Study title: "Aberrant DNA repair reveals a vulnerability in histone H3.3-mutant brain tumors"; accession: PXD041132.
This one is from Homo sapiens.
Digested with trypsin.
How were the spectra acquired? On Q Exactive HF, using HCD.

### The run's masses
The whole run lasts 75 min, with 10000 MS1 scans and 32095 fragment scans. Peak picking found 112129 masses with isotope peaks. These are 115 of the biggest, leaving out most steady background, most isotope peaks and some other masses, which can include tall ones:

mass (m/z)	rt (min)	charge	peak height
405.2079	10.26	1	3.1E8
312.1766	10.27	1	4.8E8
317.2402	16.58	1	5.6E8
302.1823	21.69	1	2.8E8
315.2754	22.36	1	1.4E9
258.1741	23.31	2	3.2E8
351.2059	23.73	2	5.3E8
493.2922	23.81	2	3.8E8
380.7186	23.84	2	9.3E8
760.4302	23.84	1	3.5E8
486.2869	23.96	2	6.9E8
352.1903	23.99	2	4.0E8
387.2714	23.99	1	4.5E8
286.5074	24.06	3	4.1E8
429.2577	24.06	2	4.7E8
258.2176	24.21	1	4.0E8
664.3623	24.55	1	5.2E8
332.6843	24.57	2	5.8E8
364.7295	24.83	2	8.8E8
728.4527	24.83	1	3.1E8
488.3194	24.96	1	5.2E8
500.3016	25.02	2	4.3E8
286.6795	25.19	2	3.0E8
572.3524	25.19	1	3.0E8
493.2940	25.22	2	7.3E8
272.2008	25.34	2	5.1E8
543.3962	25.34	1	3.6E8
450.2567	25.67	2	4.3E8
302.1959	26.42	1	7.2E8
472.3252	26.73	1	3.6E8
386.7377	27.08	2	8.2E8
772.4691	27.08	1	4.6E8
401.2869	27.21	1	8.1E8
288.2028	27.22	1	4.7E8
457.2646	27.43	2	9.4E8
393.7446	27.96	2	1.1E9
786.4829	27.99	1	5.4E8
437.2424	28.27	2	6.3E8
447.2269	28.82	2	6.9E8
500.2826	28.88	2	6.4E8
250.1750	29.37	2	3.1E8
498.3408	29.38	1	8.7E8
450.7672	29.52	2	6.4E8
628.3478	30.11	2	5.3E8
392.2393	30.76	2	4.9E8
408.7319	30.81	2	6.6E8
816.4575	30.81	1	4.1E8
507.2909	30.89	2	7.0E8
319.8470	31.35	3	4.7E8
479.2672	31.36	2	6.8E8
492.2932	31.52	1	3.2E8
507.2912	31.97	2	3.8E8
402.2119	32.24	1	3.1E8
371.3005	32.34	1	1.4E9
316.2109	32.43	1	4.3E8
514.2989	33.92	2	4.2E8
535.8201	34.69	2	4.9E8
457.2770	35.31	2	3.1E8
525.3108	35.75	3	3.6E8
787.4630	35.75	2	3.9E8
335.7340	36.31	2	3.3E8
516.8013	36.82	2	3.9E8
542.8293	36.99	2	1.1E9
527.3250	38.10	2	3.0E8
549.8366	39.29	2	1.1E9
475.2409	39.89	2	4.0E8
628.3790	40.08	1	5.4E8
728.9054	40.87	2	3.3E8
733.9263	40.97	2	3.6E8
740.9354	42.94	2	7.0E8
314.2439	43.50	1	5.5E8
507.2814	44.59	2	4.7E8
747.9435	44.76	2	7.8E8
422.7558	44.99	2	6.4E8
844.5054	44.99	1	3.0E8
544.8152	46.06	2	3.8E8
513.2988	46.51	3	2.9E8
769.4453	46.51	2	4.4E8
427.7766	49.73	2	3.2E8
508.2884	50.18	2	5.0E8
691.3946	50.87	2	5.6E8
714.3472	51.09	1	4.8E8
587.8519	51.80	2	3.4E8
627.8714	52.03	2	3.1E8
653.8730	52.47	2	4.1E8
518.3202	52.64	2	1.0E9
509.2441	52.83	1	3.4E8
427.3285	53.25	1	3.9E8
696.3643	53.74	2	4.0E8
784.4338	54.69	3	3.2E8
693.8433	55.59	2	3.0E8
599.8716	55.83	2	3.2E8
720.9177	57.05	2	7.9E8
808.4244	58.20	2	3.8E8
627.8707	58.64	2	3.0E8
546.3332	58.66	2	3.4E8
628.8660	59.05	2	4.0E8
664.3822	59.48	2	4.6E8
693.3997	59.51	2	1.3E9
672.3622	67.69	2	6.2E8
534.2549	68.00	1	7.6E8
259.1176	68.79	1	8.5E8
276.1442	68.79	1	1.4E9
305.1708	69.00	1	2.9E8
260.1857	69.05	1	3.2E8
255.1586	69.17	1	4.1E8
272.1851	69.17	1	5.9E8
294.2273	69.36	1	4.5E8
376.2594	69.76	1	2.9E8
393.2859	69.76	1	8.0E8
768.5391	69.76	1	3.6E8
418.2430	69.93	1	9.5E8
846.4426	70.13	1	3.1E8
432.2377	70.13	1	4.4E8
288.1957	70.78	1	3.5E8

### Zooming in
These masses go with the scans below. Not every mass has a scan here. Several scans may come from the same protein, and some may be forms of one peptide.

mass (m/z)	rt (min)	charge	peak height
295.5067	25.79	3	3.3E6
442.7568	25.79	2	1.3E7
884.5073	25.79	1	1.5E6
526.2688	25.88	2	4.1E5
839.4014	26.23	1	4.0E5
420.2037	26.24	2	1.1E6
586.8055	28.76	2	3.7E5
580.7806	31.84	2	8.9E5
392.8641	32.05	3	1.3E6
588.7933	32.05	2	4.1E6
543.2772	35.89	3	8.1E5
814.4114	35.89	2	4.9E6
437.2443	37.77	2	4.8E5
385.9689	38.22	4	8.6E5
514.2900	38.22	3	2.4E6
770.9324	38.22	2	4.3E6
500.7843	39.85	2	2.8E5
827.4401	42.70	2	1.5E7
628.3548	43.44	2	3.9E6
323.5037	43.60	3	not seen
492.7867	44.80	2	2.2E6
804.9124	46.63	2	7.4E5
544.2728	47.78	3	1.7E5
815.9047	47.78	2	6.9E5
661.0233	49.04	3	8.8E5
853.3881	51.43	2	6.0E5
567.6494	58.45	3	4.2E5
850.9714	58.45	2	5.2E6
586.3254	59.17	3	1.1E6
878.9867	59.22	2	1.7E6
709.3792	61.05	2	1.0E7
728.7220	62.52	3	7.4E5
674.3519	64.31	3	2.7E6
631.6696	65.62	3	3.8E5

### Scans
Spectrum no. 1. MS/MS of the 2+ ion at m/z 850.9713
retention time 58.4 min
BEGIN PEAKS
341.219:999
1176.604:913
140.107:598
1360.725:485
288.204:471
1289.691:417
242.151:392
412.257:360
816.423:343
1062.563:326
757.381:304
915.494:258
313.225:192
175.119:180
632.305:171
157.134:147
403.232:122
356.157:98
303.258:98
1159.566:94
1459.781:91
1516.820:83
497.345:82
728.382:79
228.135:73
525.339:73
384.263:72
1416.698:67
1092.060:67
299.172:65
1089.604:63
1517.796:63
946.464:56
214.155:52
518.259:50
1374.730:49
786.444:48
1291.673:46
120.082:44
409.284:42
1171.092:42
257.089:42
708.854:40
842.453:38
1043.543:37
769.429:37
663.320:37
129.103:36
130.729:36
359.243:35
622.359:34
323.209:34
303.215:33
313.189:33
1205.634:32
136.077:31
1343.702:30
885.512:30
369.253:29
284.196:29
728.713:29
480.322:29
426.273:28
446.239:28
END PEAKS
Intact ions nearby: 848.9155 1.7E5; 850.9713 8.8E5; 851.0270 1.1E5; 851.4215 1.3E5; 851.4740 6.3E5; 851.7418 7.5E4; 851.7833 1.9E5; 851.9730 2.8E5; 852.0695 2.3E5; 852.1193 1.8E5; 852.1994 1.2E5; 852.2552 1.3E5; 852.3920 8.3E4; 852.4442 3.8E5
What it could be:
1) K(prop)GVAINFVK(prop)NDDIR (prob. 90%)
Protein: Eukaryotic initiation factor 4A-III (EIF4A3, P38919)
Peaks accounted for:
120.082 → immonium F
157.134 → a1
175.119 → y1
214.155 → a2
228.135 → int(IN)
242.151 → b2
284.196 → int(VK(prop))
288.204 → y2
299.172 → int(K(prop)N)
313.225 → a3
323.209 → b3-H2O
341.219 → b3
384.263 → a4
403.232 → y3
412.257 → b4
446.239 → int(AINF)
497.345 → a5
518.259 → y4
525.339 → b5
622.359 → b6-NH3
632.305 → y5
769.429 → b7-NH3
786.444 → b7
816.423 → y6
842.453 → p-NH3++
885.512 → b8
915.494 → y7
1062.563 → y8
1159.566 → y9-NH3
1176.604 → y9
1289.691 → y10
1343.702 → y11-NH3
1360.725 → y11
1459.781 → y12
1516.820 → y13

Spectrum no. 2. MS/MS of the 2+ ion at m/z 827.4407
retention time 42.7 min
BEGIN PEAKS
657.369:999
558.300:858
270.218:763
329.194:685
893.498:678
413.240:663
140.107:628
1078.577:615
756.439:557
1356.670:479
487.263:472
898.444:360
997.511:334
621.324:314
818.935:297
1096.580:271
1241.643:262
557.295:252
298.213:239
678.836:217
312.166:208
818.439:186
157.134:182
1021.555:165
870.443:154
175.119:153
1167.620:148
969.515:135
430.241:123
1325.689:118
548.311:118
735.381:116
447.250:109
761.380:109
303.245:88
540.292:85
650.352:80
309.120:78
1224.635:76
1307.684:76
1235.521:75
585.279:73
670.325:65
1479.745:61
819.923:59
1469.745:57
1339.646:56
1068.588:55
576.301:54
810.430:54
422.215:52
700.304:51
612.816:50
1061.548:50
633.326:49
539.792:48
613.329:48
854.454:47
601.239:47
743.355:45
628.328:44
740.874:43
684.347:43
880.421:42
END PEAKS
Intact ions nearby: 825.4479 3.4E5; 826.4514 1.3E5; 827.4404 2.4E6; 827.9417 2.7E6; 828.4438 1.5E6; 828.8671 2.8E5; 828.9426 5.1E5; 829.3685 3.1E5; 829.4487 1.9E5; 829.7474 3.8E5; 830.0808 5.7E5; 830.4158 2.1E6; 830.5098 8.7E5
What it could be:
1) (prop)-KLDYGQHVVAGTPGR (prob. 75%)
2) K(prop)LDYGQHVVAGTPGR (prob. 10%)
Same sequence; the site is what is uncertain.
Protein: Eukaryotic initiation factor 4A-III (EIF4A3, P38919)
Peaks accounted for (first sequence):
157.134 → a1
175.119 → y1
270.218 → a2
298.213 → b2
312.166 → y3-NH3
329.194 → y3
413.240 → b3
422.215 → int(GQHV)
430.241 → y4
447.250 → y9++
487.263 → y5
539.792 → y11++
540.292 → y6-H2O
548.311 → a4
558.300 → y6
576.301 → b4
621.324 → y12++
633.326 → b5
657.369 → y7
670.325 → y13-NH3++
678.836 → y13++
735.381 → y14++
756.439 → y8
761.380 → b6
818.439 → p-H2O++
818.935 → p-H2O++ isotope
870.443 → a7
893.498 → y9
898.444 → b7
969.515 → a8
997.511 → b8
1021.555 → y10
1061.548 → y11-NH3
1068.588 → a9
1078.577 → y11
1096.580 → b9
1167.620 → b10
1224.635 → b11
1241.643 → y12
1307.684 → b12-H2O
1325.689 → b12
1339.646 → y13-NH3
1356.670 → y13
1469.745 → y14

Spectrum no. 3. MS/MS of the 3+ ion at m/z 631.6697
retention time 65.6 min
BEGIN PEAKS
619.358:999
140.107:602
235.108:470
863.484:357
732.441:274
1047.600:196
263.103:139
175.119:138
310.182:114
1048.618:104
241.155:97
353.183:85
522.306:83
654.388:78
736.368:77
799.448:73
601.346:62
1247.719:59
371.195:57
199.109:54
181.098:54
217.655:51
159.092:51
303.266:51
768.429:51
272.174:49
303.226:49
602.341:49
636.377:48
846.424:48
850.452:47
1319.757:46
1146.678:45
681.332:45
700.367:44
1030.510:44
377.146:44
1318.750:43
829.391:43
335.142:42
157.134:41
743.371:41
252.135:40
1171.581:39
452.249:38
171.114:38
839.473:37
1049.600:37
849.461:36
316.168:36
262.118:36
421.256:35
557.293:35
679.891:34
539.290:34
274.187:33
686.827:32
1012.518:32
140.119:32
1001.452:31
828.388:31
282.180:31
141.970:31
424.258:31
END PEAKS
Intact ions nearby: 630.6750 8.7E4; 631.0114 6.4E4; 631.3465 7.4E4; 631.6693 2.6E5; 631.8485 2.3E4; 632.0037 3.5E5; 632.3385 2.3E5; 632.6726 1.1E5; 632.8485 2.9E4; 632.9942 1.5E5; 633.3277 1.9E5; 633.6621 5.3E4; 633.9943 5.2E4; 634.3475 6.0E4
What it could be:
1) DFNPTATVK(prop)MLPTFVR (prob. 90%)
Protein: Hexokinase-1 (HK1, P19367)
Peaks accounted for:
171.114 → int(PT-CO)
175.119 → y1
181.098 → int(PT-H2O)
199.109 → int(PT)
235.108 → a2
262.118 → int(FN)
263.103 → b2
274.187 → y2
310.182 → y5++
316.168 → int(K(prop)M)
371.195 → int(PTAT)
377.146 → b3
421.256 → y3
522.306 → y4
601.346 → y5-H2O
619.358 → y5
732.441 → y6
828.388 → b8-H2O
863.484 → y7
1012.518 → b9-H2O
1047.600 → y8
1146.678 → y9
1247.719 → y10
1318.750 → y11
1319.757 → y11 isotope

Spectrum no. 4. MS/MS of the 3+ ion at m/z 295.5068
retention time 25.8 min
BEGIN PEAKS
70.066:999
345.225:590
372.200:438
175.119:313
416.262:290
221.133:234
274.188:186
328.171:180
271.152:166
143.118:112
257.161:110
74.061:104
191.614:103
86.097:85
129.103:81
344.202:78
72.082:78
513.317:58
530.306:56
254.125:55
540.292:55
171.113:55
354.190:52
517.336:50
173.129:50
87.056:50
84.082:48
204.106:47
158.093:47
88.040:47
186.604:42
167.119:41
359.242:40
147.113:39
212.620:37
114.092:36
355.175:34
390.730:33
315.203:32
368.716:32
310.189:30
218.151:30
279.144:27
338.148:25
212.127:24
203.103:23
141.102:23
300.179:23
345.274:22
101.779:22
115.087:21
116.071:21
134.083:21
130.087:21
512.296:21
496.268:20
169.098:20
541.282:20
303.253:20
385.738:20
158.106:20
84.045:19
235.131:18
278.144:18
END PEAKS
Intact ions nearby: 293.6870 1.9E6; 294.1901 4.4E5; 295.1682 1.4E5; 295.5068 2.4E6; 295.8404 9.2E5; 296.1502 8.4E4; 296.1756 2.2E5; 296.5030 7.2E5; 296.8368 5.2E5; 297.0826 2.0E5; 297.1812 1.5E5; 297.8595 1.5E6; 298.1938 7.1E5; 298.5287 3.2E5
What it could be:
1) NRTPAAVR (prob. 99%)
Protein: Acidic leucine-rich nuclear phosphoprotein 32 family member B (ANP32B, Q92688)
Peaks accounted for:
70.066 → immonium P
72.082 → immonium V
74.061 → immonium T
87.056 → a1
141.102 → int(PA-CO)
143.118 → int(AV-CO)
158.093 → y1-NH3
169.098 → int(PA)
171.113 → int(AV)
175.119 → y1
186.604 → b3++
235.131 → b4++
254.125 → b2-NH3
257.161 → y5++
271.152 → b2
274.188 → y2
344.202 → a3
345.225 → y3
354.190 → b3-H2O
355.175 → b3-NH3
372.200 → b3
385.738 → y7++
416.262 → y4
512.296 → a5
513.317 → y5
540.292 → b5

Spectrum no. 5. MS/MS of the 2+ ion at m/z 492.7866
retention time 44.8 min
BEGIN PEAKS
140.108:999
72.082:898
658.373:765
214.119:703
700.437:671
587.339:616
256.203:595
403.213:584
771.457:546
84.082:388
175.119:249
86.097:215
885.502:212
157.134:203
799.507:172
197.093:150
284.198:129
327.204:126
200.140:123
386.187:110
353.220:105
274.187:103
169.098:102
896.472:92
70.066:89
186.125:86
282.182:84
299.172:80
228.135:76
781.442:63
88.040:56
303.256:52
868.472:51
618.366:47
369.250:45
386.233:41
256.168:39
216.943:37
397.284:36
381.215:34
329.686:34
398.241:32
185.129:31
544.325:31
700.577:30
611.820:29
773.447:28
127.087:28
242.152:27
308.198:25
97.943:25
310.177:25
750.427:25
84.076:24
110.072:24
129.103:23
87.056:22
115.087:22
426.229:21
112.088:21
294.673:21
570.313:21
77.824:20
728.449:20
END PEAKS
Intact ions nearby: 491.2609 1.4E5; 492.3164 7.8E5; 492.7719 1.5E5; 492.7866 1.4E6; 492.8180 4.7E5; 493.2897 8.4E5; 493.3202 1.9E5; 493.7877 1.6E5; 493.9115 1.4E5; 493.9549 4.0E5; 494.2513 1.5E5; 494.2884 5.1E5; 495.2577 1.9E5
What it could be:
1) VNLAK(prop)PMR (prob. 90%)
Protein: Peptidyl-prolyl cis-trans isomerase E (PPIE, Q9UNP9)
Peaks accounted for:
70.066 → immonium P
72.082 → immonium V
86.097 → immonium L/I
87.056 → immonium N
112.088 → immonium R-NH3
157.134 → int(LA-CO)
175.119 → y1
185.129 → int(LA)
186.125 → a2
197.093 → b2-NH3
200.140 → int(NL-CO)
214.119 → b2
228.135 → int(NL)
256.168 → int(AK(prop))
282.182 → int(K(prop)P)
299.172 → int(NLA)
310.177 → b3-NH3
327.204 → b3
329.686 → y5++
353.220 → int(AK(prop)P)
369.250 → int(LAK(prop))
381.215 → b4-NH3
386.187 → y3-NH3
386.233 → y6++
398.241 → b4
403.213 → y3
570.313 → y4-NH3
587.339 → y4
658.373 → y5
771.457 → y6
868.472 → y7-NH3
885.502 → y7

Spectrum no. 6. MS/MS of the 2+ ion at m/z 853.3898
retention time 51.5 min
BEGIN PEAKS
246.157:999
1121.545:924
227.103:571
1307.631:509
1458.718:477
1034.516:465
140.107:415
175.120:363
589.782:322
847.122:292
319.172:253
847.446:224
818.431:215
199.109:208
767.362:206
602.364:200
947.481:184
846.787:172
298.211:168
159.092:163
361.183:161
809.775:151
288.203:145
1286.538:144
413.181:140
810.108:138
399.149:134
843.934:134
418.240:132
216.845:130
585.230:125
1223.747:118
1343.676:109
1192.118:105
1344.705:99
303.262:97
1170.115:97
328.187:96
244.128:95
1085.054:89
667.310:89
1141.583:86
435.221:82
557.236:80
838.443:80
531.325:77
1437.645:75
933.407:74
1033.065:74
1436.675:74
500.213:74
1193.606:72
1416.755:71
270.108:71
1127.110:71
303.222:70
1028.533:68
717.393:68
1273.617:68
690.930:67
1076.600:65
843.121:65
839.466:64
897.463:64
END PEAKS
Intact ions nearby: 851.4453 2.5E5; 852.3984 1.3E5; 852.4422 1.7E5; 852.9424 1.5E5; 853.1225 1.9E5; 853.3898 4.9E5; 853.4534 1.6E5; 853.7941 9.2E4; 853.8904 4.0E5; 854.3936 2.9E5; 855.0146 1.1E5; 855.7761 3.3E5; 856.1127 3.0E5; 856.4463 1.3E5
What it could be:
1) GDPEWSSETDALVGSR (prob. 99%)
Protein: Transmembrane protein 179B (TMEM179B, Q7Z7N9)
Peaks accounted for:
159.092 → immonium W
175.120 → y1
244.128 → int(VGS)
270.108 → b3
319.172 → y3
399.149 → b4
413.181 → int(PEW)
418.240 → y4
500.213 → int(PEWS)
531.325 → y5
557.236 → a5
585.230 → b5
602.364 → y6
717.393 → y7
767.362 → y14++
818.431 → y8
947.481 → y9
1034.516 → y10
1121.545 → y11
1307.631 → y12
1436.675 → y13

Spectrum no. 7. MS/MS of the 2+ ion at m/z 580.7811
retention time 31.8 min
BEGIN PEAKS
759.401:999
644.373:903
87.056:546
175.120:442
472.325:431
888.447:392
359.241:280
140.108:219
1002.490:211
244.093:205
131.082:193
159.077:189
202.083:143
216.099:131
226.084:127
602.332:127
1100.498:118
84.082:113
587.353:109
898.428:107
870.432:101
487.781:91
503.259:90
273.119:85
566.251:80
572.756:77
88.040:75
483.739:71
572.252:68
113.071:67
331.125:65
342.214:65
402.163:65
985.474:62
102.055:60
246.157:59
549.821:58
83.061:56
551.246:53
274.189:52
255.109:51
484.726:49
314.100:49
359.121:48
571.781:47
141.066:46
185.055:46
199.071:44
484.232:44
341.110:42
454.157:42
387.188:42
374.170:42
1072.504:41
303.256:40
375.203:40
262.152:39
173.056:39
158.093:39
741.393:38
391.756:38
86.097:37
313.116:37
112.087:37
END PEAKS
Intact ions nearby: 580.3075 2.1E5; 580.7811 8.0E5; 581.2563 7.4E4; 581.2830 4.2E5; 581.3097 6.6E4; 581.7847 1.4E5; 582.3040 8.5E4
What it could be:
1) ASNEDGDIK(prop)R (prob. 90%)
Protein: SUMO-activating enzyme subunit 2 (UBA2, Q9UBT2)
Peaks accounted for:
86.097 → immonium L/I
87.056 → immonium N
88.040 → immonium D
102.055 → immonium E
112.087 → immonium R-NH3
131.082 → a2
141.066 → b2-H2O
158.093 → y1-NH3
159.077 → b2
173.056 → int(DG)
175.120 → y1
202.083 → int(SN)
216.099 → int(NE-CO)
226.084 → int(NE-H2O)
244.093 → int(NE)
255.109 → b3-H2O
273.119 → b3
313.116 → int(SNE-H2O)
331.125 → int(SNE)
341.110 → int(NED-H2O)
342.214 → y2-NH3
359.121 → int(NED)
359.241 → y2
374.170 → a4
402.163 → b4
472.325 → y3
484.726 → b9-H2O++
571.781 → p-H2O++
587.353 → y4
644.373 → y5
741.393 → y6-H2O
759.401 → y6
870.432 → y7-H2O
888.447 → y7
1002.490 → y8

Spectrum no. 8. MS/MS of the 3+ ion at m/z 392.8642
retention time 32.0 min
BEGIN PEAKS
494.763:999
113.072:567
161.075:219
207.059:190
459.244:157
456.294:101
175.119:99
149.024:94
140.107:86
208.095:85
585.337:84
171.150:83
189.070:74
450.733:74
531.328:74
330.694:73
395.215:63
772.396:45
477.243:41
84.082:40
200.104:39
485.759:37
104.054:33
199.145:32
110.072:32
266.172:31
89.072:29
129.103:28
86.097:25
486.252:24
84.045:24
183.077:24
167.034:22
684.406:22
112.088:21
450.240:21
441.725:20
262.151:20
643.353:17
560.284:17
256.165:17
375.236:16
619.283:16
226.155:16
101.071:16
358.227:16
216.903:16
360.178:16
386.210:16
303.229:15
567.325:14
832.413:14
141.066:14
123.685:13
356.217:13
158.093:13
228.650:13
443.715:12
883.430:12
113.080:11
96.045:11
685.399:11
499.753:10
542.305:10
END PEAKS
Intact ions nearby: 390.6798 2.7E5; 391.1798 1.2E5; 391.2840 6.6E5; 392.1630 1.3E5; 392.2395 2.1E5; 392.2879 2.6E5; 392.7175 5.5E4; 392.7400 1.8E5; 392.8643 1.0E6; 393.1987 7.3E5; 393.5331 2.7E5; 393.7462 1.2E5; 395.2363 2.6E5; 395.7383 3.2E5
What it could be:
1) GMAQEERLSR (prob. 99%)
Protein: ATP-dependent RNA helicase DDX39A (DDX39A, O00148)
Peaks accounted for:
84.045 → immonium E-H2O
86.097 → immonium L/I
101.071 → immonium Q
104.054 → immonium M
112.088 → immonium R-NH3
158.093 → y1-NH3
161.075 → a2
175.119 → y1
189.070 → b2
200.104 → int(AQ)
262.151 → y2
266.172 → y4++
330.694 → y5++
375.236 → y3
386.210 → y6-H2O++
395.215 → y6++
450.240 → y7-H2O++
450.733 → y7-NH3++
459.244 → y7++
485.759 → y8-H2O++
486.252 → y8-NH3++
494.763 → y8++
560.284 → y9++
643.353 → y5-NH3
772.396 → y6-NH3

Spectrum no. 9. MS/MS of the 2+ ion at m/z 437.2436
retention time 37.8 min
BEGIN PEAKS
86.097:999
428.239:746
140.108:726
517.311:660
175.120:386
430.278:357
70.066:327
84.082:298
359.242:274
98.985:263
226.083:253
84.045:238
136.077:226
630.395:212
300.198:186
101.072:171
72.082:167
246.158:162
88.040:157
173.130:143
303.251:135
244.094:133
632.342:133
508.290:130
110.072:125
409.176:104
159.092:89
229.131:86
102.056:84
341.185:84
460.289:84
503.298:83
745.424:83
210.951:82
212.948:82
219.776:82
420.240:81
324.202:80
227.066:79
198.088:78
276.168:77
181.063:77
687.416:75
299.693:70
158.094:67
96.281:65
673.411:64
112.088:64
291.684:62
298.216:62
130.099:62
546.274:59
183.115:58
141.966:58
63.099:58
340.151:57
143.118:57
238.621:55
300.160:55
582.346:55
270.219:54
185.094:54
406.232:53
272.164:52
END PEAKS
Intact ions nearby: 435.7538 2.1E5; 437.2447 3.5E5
What it could be:
1) QDLSAIAR (prob. 90%)
Peaks accounted for:
84.045 → immonium Q-NH3
86.097 → immonium L/I
88.040 → immonium D
101.072 → a1
112.088 → immonium R-NH3
158.094 → y1-NH3
175.120 → y1
226.083 → b2-H2O
227.066 → b2-NH3
229.131 → y2-NH3
244.094 → b2
246.158 → y2
272.164 → int(LSA)
340.151 → b3-NH3
359.242 → y3
428.239 → p-H2O++
430.278 → y4
517.311 → y5
630.395 → y6
745.424 → y7

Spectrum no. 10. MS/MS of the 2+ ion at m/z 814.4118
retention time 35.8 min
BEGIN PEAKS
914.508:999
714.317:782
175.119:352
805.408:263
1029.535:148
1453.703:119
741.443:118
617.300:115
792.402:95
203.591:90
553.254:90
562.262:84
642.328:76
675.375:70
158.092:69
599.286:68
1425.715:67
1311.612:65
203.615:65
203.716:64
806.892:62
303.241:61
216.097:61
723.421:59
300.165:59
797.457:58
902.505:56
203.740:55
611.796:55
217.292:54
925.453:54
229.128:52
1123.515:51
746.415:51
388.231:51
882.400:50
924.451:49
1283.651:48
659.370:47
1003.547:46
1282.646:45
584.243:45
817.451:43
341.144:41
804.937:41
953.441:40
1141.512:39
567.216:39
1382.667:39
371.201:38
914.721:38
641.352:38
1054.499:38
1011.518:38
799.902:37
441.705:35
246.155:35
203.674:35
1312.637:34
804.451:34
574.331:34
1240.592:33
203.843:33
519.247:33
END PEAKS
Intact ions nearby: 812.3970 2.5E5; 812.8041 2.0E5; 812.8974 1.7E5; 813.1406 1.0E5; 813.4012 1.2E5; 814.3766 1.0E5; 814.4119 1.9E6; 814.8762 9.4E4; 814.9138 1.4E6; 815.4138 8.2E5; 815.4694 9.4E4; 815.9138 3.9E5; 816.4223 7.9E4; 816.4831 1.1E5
What it could be:
1) (ac)-ASQNRDPAATSVAAAR (prob. 99%)
Protein: Ubiquitin-conjugating enzyme E2 C (UBE2C, O00762)
Peaks accounted for:
158.092 → y1-NH3
175.119 → y1
216.097 → int(SQ)
229.128 → y2-NH3
246.155 → y2
300.165 → y3-NH3
371.201 → y4-NH3
388.231 → y4
441.705 → b8++
562.262 → b11-H2O++
574.331 → y6
599.286 → b5
611.796 → b12-H2O++
675.375 → y7
714.317 → b6
746.415 → y8
805.408 → p-H2O++
817.451 → y9
882.400 → b8
914.508 → y10
925.453 → a9
953.441 → b9
1011.518 → y11-H2O
1029.535 → y11
1054.499 → b10
1123.515 → b11-H2O
1141.512 → b11
1240.592 → b12
1282.646 → y13-NH3
1283.651 → y13-NH3 isotope
1311.612 → b13
1382.667 → b14
1425.715 → a15
1453.703 → b15

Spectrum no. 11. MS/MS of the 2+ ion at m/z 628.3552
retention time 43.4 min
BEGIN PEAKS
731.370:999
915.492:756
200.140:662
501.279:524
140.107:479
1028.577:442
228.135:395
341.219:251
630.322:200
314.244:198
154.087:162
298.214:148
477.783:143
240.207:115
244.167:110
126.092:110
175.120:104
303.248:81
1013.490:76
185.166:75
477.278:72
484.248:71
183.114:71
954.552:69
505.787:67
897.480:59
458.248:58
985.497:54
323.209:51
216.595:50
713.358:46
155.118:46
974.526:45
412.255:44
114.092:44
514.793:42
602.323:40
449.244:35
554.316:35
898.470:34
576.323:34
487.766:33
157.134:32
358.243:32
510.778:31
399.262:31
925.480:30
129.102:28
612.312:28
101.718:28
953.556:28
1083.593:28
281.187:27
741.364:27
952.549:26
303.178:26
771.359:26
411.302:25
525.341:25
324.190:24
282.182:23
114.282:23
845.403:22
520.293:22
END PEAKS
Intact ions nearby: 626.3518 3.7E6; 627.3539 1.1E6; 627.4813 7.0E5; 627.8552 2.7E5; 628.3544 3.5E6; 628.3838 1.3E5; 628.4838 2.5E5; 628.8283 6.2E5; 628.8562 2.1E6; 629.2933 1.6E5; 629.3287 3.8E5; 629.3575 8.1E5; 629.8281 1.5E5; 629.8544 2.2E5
What it could be:
1) NLLK(prop)TEPTQR (prob. 90%)
Protein: MAP kinase-activated protein kinase 2 (MAPKAPK2, P49137)
Peaks accounted for:
175.120 → y1
200.140 → a2
228.135 → b2
298.214 → int(LK(prop))
303.178 → y2
323.209 → b3-H2O
324.190 → b3-NH3
341.219 → b3
399.262 → int(LK(prop)T)
449.244 → y7-H2O++
458.248 → y7++
484.248 → y4-NH3
501.279 → y4
505.787 → y8-H2O++
514.793 → y8++
525.341 → b4
612.312 → y5-H2O
630.322 → y5
713.358 → y6-H2O
731.370 → y6
897.480 → y7-H2O
898.470 → y7-NH3
915.492 → y7
1028.577 → y8

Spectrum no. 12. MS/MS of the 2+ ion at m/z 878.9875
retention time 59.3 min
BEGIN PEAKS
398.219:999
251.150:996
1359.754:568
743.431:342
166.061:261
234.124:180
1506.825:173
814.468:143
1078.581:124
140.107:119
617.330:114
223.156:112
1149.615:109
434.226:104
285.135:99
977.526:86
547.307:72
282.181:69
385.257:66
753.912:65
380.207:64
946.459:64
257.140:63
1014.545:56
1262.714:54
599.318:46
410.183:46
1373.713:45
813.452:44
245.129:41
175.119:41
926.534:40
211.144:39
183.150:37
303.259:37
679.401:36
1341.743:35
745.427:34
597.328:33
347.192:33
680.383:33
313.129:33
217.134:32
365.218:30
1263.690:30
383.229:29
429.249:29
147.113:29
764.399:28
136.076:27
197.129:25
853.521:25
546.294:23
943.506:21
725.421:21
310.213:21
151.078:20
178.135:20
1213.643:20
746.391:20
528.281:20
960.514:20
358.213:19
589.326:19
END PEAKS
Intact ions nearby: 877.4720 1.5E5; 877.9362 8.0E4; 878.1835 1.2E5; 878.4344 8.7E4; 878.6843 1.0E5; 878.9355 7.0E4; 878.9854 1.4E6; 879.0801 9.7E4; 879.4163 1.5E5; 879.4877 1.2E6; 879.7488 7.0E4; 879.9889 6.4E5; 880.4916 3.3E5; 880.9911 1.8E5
What it could be:
1) IHFPLATYAPVISAEK (prob. 99%)
Protein: Tubulin alpha-1B chain (TUBA1B, P68363) (or a close relative)
Peaks accounted for:
136.076 → immonium Y
147.113 → y1
183.150 → int(PL-CO)
197.129 → int(PV)
211.144 → int(PL)
217.134 → int(FP-CO)
223.156 → a2
245.129 → int(FP)
251.150 → b2
257.140 → int(HF-CO)
282.181 → int(PLA)
285.135 → int(HF)
310.213 → int(PVI)
347.192 → y3
358.213 → int(FPL)
380.207 → b3-H2O
383.229 → int(PLAT)
398.219 → b3
429.249 → int(FPLA)
434.226 → y4
546.294 → int(PLATY)
547.307 → y5
597.328 → int(PVISAE)
617.330 → int(PLATYA)
680.383 → y13++
725.421 → y7-H2O
743.431 → y7
753.912 → y14++
814.468 → y8
943.506 → b8
960.514 → y9-NH3
977.526 → y9
1014.545 → b9
1078.581 → y10
1149.615 → y11
1341.743 → y13-H2O
1359.754 → y13
1506.825 → y14

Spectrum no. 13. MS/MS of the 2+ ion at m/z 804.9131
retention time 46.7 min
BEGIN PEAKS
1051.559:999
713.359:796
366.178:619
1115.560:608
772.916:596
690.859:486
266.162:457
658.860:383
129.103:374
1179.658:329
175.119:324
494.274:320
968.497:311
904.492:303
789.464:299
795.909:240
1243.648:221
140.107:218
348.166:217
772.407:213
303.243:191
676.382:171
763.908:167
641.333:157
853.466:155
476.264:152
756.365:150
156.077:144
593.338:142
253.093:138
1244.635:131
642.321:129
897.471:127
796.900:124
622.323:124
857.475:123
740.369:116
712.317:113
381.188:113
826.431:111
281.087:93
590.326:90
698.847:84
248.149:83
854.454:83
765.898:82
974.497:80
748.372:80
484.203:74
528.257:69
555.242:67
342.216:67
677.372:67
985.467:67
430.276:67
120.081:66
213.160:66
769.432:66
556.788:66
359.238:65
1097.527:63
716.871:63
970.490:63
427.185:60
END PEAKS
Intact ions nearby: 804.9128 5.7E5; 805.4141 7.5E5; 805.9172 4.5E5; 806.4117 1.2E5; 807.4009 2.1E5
What it could be:
1) LDHKFDLM(ox)YAK(prop)R (prob. 90%)
Protein: Tubulin alpha-1B chain (TUBA1B, P68363) (or a close relative)
Peaks accounted for:
120.081 → immonium F
175.119 → y1
342.216 → y2-NH3
348.166 → b3-H2O
359.238 → y2
366.178 → b3
381.188 → int(DHK)
430.276 → y3
476.264 → b4-H2O
494.274 → b4
528.257 → int(DHKF)
590.326 → y9-CH4SO++
593.338 → y4
622.323 → y9++
641.333 → b5
658.860 → y10-CH4SO++
676.382 → y5-CH4SO
690.859 → y10++
740.369 → y5
748.372 → y11++
756.365 → b6
772.916 → p-CH4SO++
789.464 → y6-CH4SO
795.909 → p-H2O++
853.466 → y6
904.492 → y7-CH4SO
968.497 → y7
1051.559 → y8-CH4SO
1097.527 → y8-H2O
1115.560 → y8
1179.658 → y9-CH4SO
1243.648 → y9

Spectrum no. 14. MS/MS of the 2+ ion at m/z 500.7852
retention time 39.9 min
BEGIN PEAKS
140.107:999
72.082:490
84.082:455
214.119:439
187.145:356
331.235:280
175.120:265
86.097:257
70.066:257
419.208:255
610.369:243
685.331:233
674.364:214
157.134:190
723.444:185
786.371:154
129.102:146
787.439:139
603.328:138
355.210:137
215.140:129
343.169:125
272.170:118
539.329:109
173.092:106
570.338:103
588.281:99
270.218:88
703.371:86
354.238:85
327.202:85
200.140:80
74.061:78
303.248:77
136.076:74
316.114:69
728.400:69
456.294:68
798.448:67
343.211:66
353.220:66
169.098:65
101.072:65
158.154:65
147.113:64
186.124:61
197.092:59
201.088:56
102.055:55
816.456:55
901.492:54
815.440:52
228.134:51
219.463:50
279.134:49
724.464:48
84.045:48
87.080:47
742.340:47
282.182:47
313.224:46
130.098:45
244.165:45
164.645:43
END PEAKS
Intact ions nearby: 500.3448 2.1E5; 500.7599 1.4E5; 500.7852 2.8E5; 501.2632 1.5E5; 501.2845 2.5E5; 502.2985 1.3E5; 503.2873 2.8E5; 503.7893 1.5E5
Relative to scan 5, this peptide measures about 16.00 Da heavier. Shared peaks include scan 5's b2, b3 and y1. Moved by the same mass: that scan's y3 to 419.208, y4 to 603.328, y5 to 674.364, y7 to 901.492.
What it could be:
1) VNLAK(prop)PM(ox)R (prob. 90%)
Protein: Peptidyl-prolyl cis-trans isomerase E (PPIE, Q9UNP9)
Peaks accounted for:
70.066 → immonium P
72.082 → immonium V
86.097 → immonium L/I
175.120 → y1
186.124 → a2
197.092 → b2-NH3
214.119 → b2
327.202 → b3
353.220 → int(AK(prop)P)
355.210 → y3-CH4SO
419.208 → y3
539.329 → y4-CH4SO
603.328 → y4
610.369 → y5-CH4SO
674.364 → y5
901.492 → y7

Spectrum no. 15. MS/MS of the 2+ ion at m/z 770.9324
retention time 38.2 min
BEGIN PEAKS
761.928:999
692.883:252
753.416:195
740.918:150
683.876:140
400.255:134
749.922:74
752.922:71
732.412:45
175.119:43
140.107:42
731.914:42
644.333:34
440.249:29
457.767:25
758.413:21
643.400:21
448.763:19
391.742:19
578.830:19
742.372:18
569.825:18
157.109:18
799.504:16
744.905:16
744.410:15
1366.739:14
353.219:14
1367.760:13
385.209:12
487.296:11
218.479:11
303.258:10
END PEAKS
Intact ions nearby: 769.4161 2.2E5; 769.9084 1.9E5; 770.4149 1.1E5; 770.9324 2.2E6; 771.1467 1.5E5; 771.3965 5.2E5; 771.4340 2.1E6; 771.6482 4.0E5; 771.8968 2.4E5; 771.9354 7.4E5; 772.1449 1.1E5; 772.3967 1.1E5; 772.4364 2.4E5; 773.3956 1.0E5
What it could be:
1) LAAELEDRRQLAR (prob. 99%)
Protein: Regulation of nuclear pre-mRNA domain-containing protein 1B (RPRD1B, Q9NQG5)
Peaks accounted for:
157.109 → y1-H2O
175.119 → y1
385.209 → b4
391.742 → y6-NH3++
400.255 → y6++
448.763 → y7-H2O++
457.767 → y7++
487.296 → y4
569.825 → y9-H2O++
578.830 → y9++
643.400 → y5
683.876 → b12++
761.928 → p-H2O++
799.504 → y6
1366.739 → b12

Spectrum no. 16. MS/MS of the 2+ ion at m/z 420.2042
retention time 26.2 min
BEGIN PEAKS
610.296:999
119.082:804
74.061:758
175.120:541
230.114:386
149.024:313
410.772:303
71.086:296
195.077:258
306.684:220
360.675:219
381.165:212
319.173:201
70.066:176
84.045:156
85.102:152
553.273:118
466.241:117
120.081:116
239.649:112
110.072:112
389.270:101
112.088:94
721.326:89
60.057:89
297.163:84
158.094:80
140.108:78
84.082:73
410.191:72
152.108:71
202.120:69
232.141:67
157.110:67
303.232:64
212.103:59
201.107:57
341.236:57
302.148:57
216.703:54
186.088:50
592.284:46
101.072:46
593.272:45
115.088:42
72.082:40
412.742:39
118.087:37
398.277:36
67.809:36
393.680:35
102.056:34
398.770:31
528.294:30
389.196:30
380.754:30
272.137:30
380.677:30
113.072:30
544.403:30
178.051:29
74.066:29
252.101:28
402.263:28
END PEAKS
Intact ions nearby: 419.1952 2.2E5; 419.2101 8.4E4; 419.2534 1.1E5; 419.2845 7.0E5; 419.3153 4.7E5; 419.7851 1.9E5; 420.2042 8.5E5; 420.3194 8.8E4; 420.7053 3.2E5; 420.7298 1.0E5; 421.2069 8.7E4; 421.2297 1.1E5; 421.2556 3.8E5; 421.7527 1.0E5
What it could be:
1) TQGSFSGR (prob. 99%)
Protein: Transmembrane protein 179B (TMEM179B, Q7Z7N9)
Peaks accounted for:
74.061 → a1
84.045 → immonium Q-NH3
101.072 → immonium Q
112.088 → immonium R-NH3
120.081 → immonium F
157.110 → y1-H2O
158.094 → y1-NH3
175.120 → y1
186.088 → int(QG)
202.120 → a2
212.103 → b2-H2O
230.114 → b2
232.141 → y2
302.148 → y3-NH3
319.173 → y3
360.675 → y7-H2O++
466.241 → y4
553.273 → y5
592.284 → y6-H2O
593.272 → y6-NH3
610.296 → y6
721.326 → y7-NH3

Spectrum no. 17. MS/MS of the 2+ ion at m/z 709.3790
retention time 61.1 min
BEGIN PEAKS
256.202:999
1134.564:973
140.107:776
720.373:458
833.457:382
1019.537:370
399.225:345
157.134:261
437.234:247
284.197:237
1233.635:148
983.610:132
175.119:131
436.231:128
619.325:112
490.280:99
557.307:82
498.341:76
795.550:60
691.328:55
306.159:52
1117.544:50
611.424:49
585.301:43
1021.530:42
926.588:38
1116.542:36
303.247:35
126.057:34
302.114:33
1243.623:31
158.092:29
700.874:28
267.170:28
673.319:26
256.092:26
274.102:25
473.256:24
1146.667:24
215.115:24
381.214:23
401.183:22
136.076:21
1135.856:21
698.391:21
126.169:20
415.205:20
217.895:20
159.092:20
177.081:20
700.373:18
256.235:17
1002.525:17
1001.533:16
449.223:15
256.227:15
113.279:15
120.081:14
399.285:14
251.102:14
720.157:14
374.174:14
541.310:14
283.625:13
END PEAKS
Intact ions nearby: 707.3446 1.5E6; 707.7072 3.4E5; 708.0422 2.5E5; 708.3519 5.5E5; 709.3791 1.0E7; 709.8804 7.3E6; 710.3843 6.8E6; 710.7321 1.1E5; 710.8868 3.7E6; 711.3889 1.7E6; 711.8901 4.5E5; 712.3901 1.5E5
What it could be:
1) K(prop)VDWLTEK(prop)MR (prob. 85%)
2) something else (prob. 15%)
Protein: Eukaryotic initiation factor 4A-III (EIF4A3, P38919)
Peaks accounted for:
157.134 → a1
158.092 → y1-NH3
159.092 → immonium W
175.119 → y1
256.202 → a2
267.170 → b2-NH3
284.197 → b2
302.114 → int(DW)
306.159 → y2
381.214 → b3-H2O
399.225 → b3
401.183 → int(VDW)
473.256 → y3-NH3
490.280 → y3
557.307 → a4
585.301 → b4
619.325 → y4
698.391 → b5
700.373 → p-H2O++
700.874 → p-NH3++
720.373 → y5
833.457 → y6
1001.533 → y7-H2O
1019.537 → y7
1117.544 → y8-NH3
1134.564 → y8
1233.635 → y9

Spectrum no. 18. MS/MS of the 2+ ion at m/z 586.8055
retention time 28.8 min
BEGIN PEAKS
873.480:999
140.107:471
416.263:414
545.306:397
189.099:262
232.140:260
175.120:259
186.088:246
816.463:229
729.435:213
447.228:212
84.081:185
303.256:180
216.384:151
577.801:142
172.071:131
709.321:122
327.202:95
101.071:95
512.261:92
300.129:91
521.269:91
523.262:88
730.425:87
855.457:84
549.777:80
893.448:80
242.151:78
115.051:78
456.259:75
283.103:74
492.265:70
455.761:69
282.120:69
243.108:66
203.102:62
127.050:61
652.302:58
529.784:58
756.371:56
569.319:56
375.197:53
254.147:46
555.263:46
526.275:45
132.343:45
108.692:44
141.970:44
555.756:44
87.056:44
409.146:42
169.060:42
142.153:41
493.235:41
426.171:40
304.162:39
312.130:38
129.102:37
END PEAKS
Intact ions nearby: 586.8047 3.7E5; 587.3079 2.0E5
What it could be:
1) GGGQGSK(prop)EK(prop)GR (prob. 90%)
Protein: 7SK snRNA methylphosphate capping enzyme (MEPCE, Q7L2J0)
Peaks accounted for:
87.056 → a2
101.071 → immonium Q
115.051 → b2
172.071 → b3
175.120 → y1
186.088 → int(GQ)
232.140 → y2
242.151 → int(K(prop)G)
243.108 → int(GGQ)
282.120 → b4-H2O
283.103 → b4-NH3
300.129 → b4
416.263 → y3
426.171 → b6-H2O
492.265 → y8-H2O++
521.269 → y9-NH3++
529.784 → y9++
545.306 → y4
549.777 → y10-NH3++
577.801 → p-H2O++
816.463 → y6
873.480 → y7

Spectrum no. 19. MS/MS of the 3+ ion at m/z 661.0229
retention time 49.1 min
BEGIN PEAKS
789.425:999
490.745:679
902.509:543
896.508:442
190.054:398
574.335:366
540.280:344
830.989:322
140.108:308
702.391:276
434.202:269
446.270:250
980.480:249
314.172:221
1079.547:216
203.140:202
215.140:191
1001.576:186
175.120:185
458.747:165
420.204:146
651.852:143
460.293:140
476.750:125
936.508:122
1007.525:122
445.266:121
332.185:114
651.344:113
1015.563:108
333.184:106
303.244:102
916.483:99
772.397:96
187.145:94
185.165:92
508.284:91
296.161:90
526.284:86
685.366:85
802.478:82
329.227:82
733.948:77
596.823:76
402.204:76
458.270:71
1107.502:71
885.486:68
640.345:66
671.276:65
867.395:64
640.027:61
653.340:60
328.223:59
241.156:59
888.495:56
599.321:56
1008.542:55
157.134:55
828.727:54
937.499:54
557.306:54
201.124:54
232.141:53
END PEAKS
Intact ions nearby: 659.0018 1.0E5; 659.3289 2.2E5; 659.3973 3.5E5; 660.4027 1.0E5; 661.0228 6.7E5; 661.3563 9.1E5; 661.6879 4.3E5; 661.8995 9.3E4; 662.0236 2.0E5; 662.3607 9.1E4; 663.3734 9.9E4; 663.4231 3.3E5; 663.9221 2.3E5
What it could be: no confident match

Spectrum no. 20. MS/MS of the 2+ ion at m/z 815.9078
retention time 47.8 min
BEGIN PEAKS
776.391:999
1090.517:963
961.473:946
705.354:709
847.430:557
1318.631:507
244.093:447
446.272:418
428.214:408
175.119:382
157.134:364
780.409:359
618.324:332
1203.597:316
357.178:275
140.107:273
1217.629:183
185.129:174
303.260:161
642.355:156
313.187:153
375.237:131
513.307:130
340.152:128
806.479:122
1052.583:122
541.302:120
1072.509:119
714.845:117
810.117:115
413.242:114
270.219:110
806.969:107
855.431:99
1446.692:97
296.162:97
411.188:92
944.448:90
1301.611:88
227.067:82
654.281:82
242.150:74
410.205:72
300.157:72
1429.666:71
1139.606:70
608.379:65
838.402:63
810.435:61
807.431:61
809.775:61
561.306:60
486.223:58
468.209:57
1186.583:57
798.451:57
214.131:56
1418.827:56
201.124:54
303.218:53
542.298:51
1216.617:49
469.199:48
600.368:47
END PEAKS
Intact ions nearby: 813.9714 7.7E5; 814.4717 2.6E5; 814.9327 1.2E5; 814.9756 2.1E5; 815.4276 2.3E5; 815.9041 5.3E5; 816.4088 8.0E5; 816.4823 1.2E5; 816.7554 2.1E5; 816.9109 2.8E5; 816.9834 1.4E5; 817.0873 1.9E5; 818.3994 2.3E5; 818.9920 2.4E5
What it could be:
1) ALQDLENAASGDATVR (prob. 99%)
Protein: Regulation of nuclear pre-mRNA domain-containing protein 1B (RPRD1B, Q9NQG5)
Peaks accounted for:
157.134 → a2
175.119 → y1
185.129 → b2
201.124 → int(TV)
242.150 → int(LQ)
244.093 → int(QD)
296.162 → b3-NH3
313.187 → b3
357.178 → int(LQD)
375.237 → y3
410.205 → b4-H2O
411.188 → b4-NH3
428.214 → b4
446.272 → y4
486.223 → int(QDLE)
513.307 → a5
541.302 → b5
561.306 → y5
618.324 → y6
705.354 → y7
714.845 → y14-H2O++
776.391 → y8
838.402 → b8-NH3
847.430 → y9
855.431 → b8
944.448 → y10-NH3
961.473 → y10
1072.509 → y11-H2O
1090.517 → y11
1186.583 → y12-NH3
1203.597 → y12
1301.611 → y13-NH3
1318.631 → y13
1429.666 → y14-NH3
1446.692 → y14

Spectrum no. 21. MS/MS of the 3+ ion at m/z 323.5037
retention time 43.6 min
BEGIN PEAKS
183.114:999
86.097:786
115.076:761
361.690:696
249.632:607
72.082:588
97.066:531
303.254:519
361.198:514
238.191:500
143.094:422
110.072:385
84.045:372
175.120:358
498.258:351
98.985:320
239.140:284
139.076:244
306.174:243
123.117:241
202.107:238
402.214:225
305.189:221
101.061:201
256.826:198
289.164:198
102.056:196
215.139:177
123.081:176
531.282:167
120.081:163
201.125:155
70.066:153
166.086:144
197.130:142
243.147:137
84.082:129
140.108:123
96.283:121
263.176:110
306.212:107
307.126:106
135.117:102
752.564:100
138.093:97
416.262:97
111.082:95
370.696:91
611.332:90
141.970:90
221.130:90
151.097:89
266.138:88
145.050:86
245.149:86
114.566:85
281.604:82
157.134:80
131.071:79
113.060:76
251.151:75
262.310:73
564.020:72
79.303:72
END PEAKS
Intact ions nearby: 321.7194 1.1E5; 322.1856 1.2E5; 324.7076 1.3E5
What it could be:
1) EVELHWR (prob. 98%)
Protein: MAP kinase-activated protein kinase 2 (MAPKAPK2, P49137)
Peaks accounted for:
72.082 → immonium V
84.045 → immonium E-H2O
86.097 → immonium L/I
102.056 → a1
110.072 → immonium H
175.120 → y1
201.125 → a2
249.632 → y3++
306.174 → y4++
361.198 → y2
361.690 → y5-H2O++
370.696 → y5++
498.258 → y3

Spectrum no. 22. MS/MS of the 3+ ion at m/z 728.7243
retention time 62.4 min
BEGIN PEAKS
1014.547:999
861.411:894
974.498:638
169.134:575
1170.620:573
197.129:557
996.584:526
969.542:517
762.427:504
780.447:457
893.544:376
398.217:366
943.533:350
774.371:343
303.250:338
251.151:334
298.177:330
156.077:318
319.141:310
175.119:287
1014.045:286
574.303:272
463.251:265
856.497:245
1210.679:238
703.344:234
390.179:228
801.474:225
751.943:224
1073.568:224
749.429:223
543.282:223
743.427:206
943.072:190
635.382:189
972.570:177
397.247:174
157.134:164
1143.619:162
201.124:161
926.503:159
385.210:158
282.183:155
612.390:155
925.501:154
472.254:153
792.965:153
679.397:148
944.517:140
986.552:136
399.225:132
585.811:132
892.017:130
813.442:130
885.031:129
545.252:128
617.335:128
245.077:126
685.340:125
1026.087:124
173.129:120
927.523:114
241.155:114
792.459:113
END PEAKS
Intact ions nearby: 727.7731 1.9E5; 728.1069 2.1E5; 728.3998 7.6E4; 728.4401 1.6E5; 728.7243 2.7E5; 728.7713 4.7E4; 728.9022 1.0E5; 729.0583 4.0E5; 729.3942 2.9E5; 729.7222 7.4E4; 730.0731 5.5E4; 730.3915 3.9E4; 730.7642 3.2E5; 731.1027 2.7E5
Against scan 12, this peptide measures about 427.19 Da heavier. The peaks in common include that scan's b2, b3 and b9. Moved by the same mass: that scan's y1 to 574.303 (y4 here), y3 to 774.371 (y6 here), y4 to 861.411 (y7 here), y5 to 974.498 (y8 here), y7 to 1170.620 (y10 here).
What it could be:
1) IHFPLATYAPVISAEK(prop)AYH (prob. 90%)
Protein: Tubulin alpha-1B chain (TUBA1B, P68363) (or a close relative)
Peaks accounted for:
156.077 → y1
169.134 → int(PV-CO)
173.129 → int(IS-CO)
197.129 → int(PV)
201.124 → int(IS)
251.151 → b2
282.183 → int(PLA)
319.141 → y2
385.210 → int(AEK(prop))
390.179 → y3
397.247 → int(PVIS)
398.217 → b3
463.251 → b8-H2O++
472.254 → b8++
574.303 → y4
585.811 → y10++
617.335 → int(PLATYA)
679.397 → b6
685.340 → y5-H2O
703.344 → y5
762.427 → b7-H2O
774.371 → y6
780.447 → b7
861.411 → y7
925.501 → b8-H2O
926.503 → b8-H2O isotope
974.498 → y8
986.552 → a9
1014.547 → b9
1073.568 → y9
1170.620 → y10
1210.679 → b11

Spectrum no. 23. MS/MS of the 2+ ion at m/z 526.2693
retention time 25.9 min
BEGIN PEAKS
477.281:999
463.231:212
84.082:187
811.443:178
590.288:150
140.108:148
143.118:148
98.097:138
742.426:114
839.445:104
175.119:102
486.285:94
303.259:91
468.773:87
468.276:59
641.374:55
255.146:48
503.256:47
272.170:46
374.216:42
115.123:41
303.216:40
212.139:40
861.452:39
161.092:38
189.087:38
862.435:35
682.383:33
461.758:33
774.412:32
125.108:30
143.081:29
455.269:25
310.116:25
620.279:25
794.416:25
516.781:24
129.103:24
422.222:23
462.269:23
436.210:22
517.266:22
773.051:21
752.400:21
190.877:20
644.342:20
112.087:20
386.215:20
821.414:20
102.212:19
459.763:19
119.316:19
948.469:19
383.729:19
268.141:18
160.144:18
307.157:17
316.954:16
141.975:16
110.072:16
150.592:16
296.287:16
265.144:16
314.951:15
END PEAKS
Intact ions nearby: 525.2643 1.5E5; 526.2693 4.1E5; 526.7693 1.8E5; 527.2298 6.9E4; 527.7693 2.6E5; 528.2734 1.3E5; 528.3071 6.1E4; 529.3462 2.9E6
What it could be:
1) TSSK(prop)SEAGAR via the M+2 peak (prob. 40%)
2) something else (prob. 60%)
Protein: 7SK snRNA methylphosphate capping enzyme (MEPCE, Q7L2J0), if the peptide is right
Peaks accounted for:
112.087 → immonium R-NH3
161.092 → a2
175.119 → y1
189.087 → b2
374.216 → y4
422.222 → y8-H2O++
503.256 → y5
590.288 → y6
774.412 → y7
861.452 → y8
948.469 → y9

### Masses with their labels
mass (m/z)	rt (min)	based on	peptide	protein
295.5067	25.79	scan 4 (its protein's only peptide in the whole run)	NRTPAAVR	ANP32B (rests on one peptide)
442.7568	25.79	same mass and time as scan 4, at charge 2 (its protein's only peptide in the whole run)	NRTPAAVR	ANP32B (rests on one peptide)
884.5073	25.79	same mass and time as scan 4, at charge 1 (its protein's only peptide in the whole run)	NRTPAAVR	ANP32B (rests on one peptide)
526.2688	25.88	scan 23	TSSK(prop)SEAGAR via the M+2 peak (only a guess)	MEPCE, if the peptide is right
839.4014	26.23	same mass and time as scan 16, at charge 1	TQGSFSGR	TMEM179B
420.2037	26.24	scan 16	TQGSFSGR	TMEM179B
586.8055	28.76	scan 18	GGGQGSK(prop)EK(prop)GR	MEPCE
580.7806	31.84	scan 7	ASNEDGDIK(prop)R	UBA2
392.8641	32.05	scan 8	GMAQEERLSR	DDX39A
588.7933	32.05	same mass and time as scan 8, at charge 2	GMAQEERLSR	DDX39A
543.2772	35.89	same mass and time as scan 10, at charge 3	(ac)-ASQNRDPAATSVAAAR	UBE2C
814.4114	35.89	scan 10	(ac)-ASQNRDPAATSVAAAR	UBE2C
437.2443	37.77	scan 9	QDLSAIAR	-
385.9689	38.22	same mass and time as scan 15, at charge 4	LAAELEDRRQLAR	RPRD1B
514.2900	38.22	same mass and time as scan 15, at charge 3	LAAELEDRRQLAR	RPRD1B
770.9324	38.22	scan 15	LAAELEDRRQLAR	RPRD1B
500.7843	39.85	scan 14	VNLAK(prop)PM(ox)R	PPIE
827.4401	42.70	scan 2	(prop)-KLDYGQHVVAGTPGR (site uncertain)	EIF4A3
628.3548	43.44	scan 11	NLLK(prop)TEPTQR	MAPKAPK2
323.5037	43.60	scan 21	EVELHWR	MAPKAPK2
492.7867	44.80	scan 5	VNLAK(prop)PMR	PPIE
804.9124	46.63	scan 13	LDHKFDLM(ox)YAK(prop)R	TUBA1B (or a close relative)
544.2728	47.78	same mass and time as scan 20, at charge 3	ALQDLENAASGDATVR	RPRD1B
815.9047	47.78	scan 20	ALQDLENAASGDATVR	RPRD1B
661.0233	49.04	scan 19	not assigned	-
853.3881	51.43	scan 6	GDPEWSSETDALVGSR	TMEM179B
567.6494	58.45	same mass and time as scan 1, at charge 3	K(prop)GVAINFVK(prop)NDDIR	EIF4A3
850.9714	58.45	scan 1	K(prop)GVAINFVK(prop)NDDIR	EIF4A3
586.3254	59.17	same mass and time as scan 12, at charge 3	IHFPLATYAPVISAEK	TUBA1B (or a close relative)
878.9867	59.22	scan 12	IHFPLATYAPVISAEK	TUBA1B (or a close relative)
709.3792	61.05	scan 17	K(prop)VDWLTEK(prop)MR	EIF4A3
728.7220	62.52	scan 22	IHFPLATYAPVISAEK(prop)AYH	TUBA1B (or a close relative)
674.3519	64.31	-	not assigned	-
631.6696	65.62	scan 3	DFNPTATVK(prop)MLPTFVR	HK1

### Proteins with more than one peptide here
- Scans 1, 2 and 17: 3 peptides of Eukaryotic initiation factor 4A-III (EIF4A3, P38919). These scans cover residues 152-166, 289-298 and 374-387 of its 411 residues.
- Scans 6 and 16: 2 peptides of Transmembrane protein 179B (TMEM179B, Q7Z7N9). These scans cover residues 31-38 and 200-215 of its 219 residues.
- Scans 11 and 21: 2 peptides of MAP kinase-activated protein kinase 2 (MAPKAPK2, P49137). These scans cover residues 104-110 and 304-313 of its 400 residues.
- Scans 12, 13 and 22: 3 peptides of Tubulin alpha-1B chain (TUBA1B, P68363). These scans cover residues 265-283 and 391-402 of its 451 residues. Each could also come from a close relative.
- Scans 15 and 20: 2 peptides of Regulation of nuclear pre-mRNA domain-containing protein 1B (RPRD1B, Q9NQG5). These scans cover residues 183-198 and 244-256 of its 326 residues.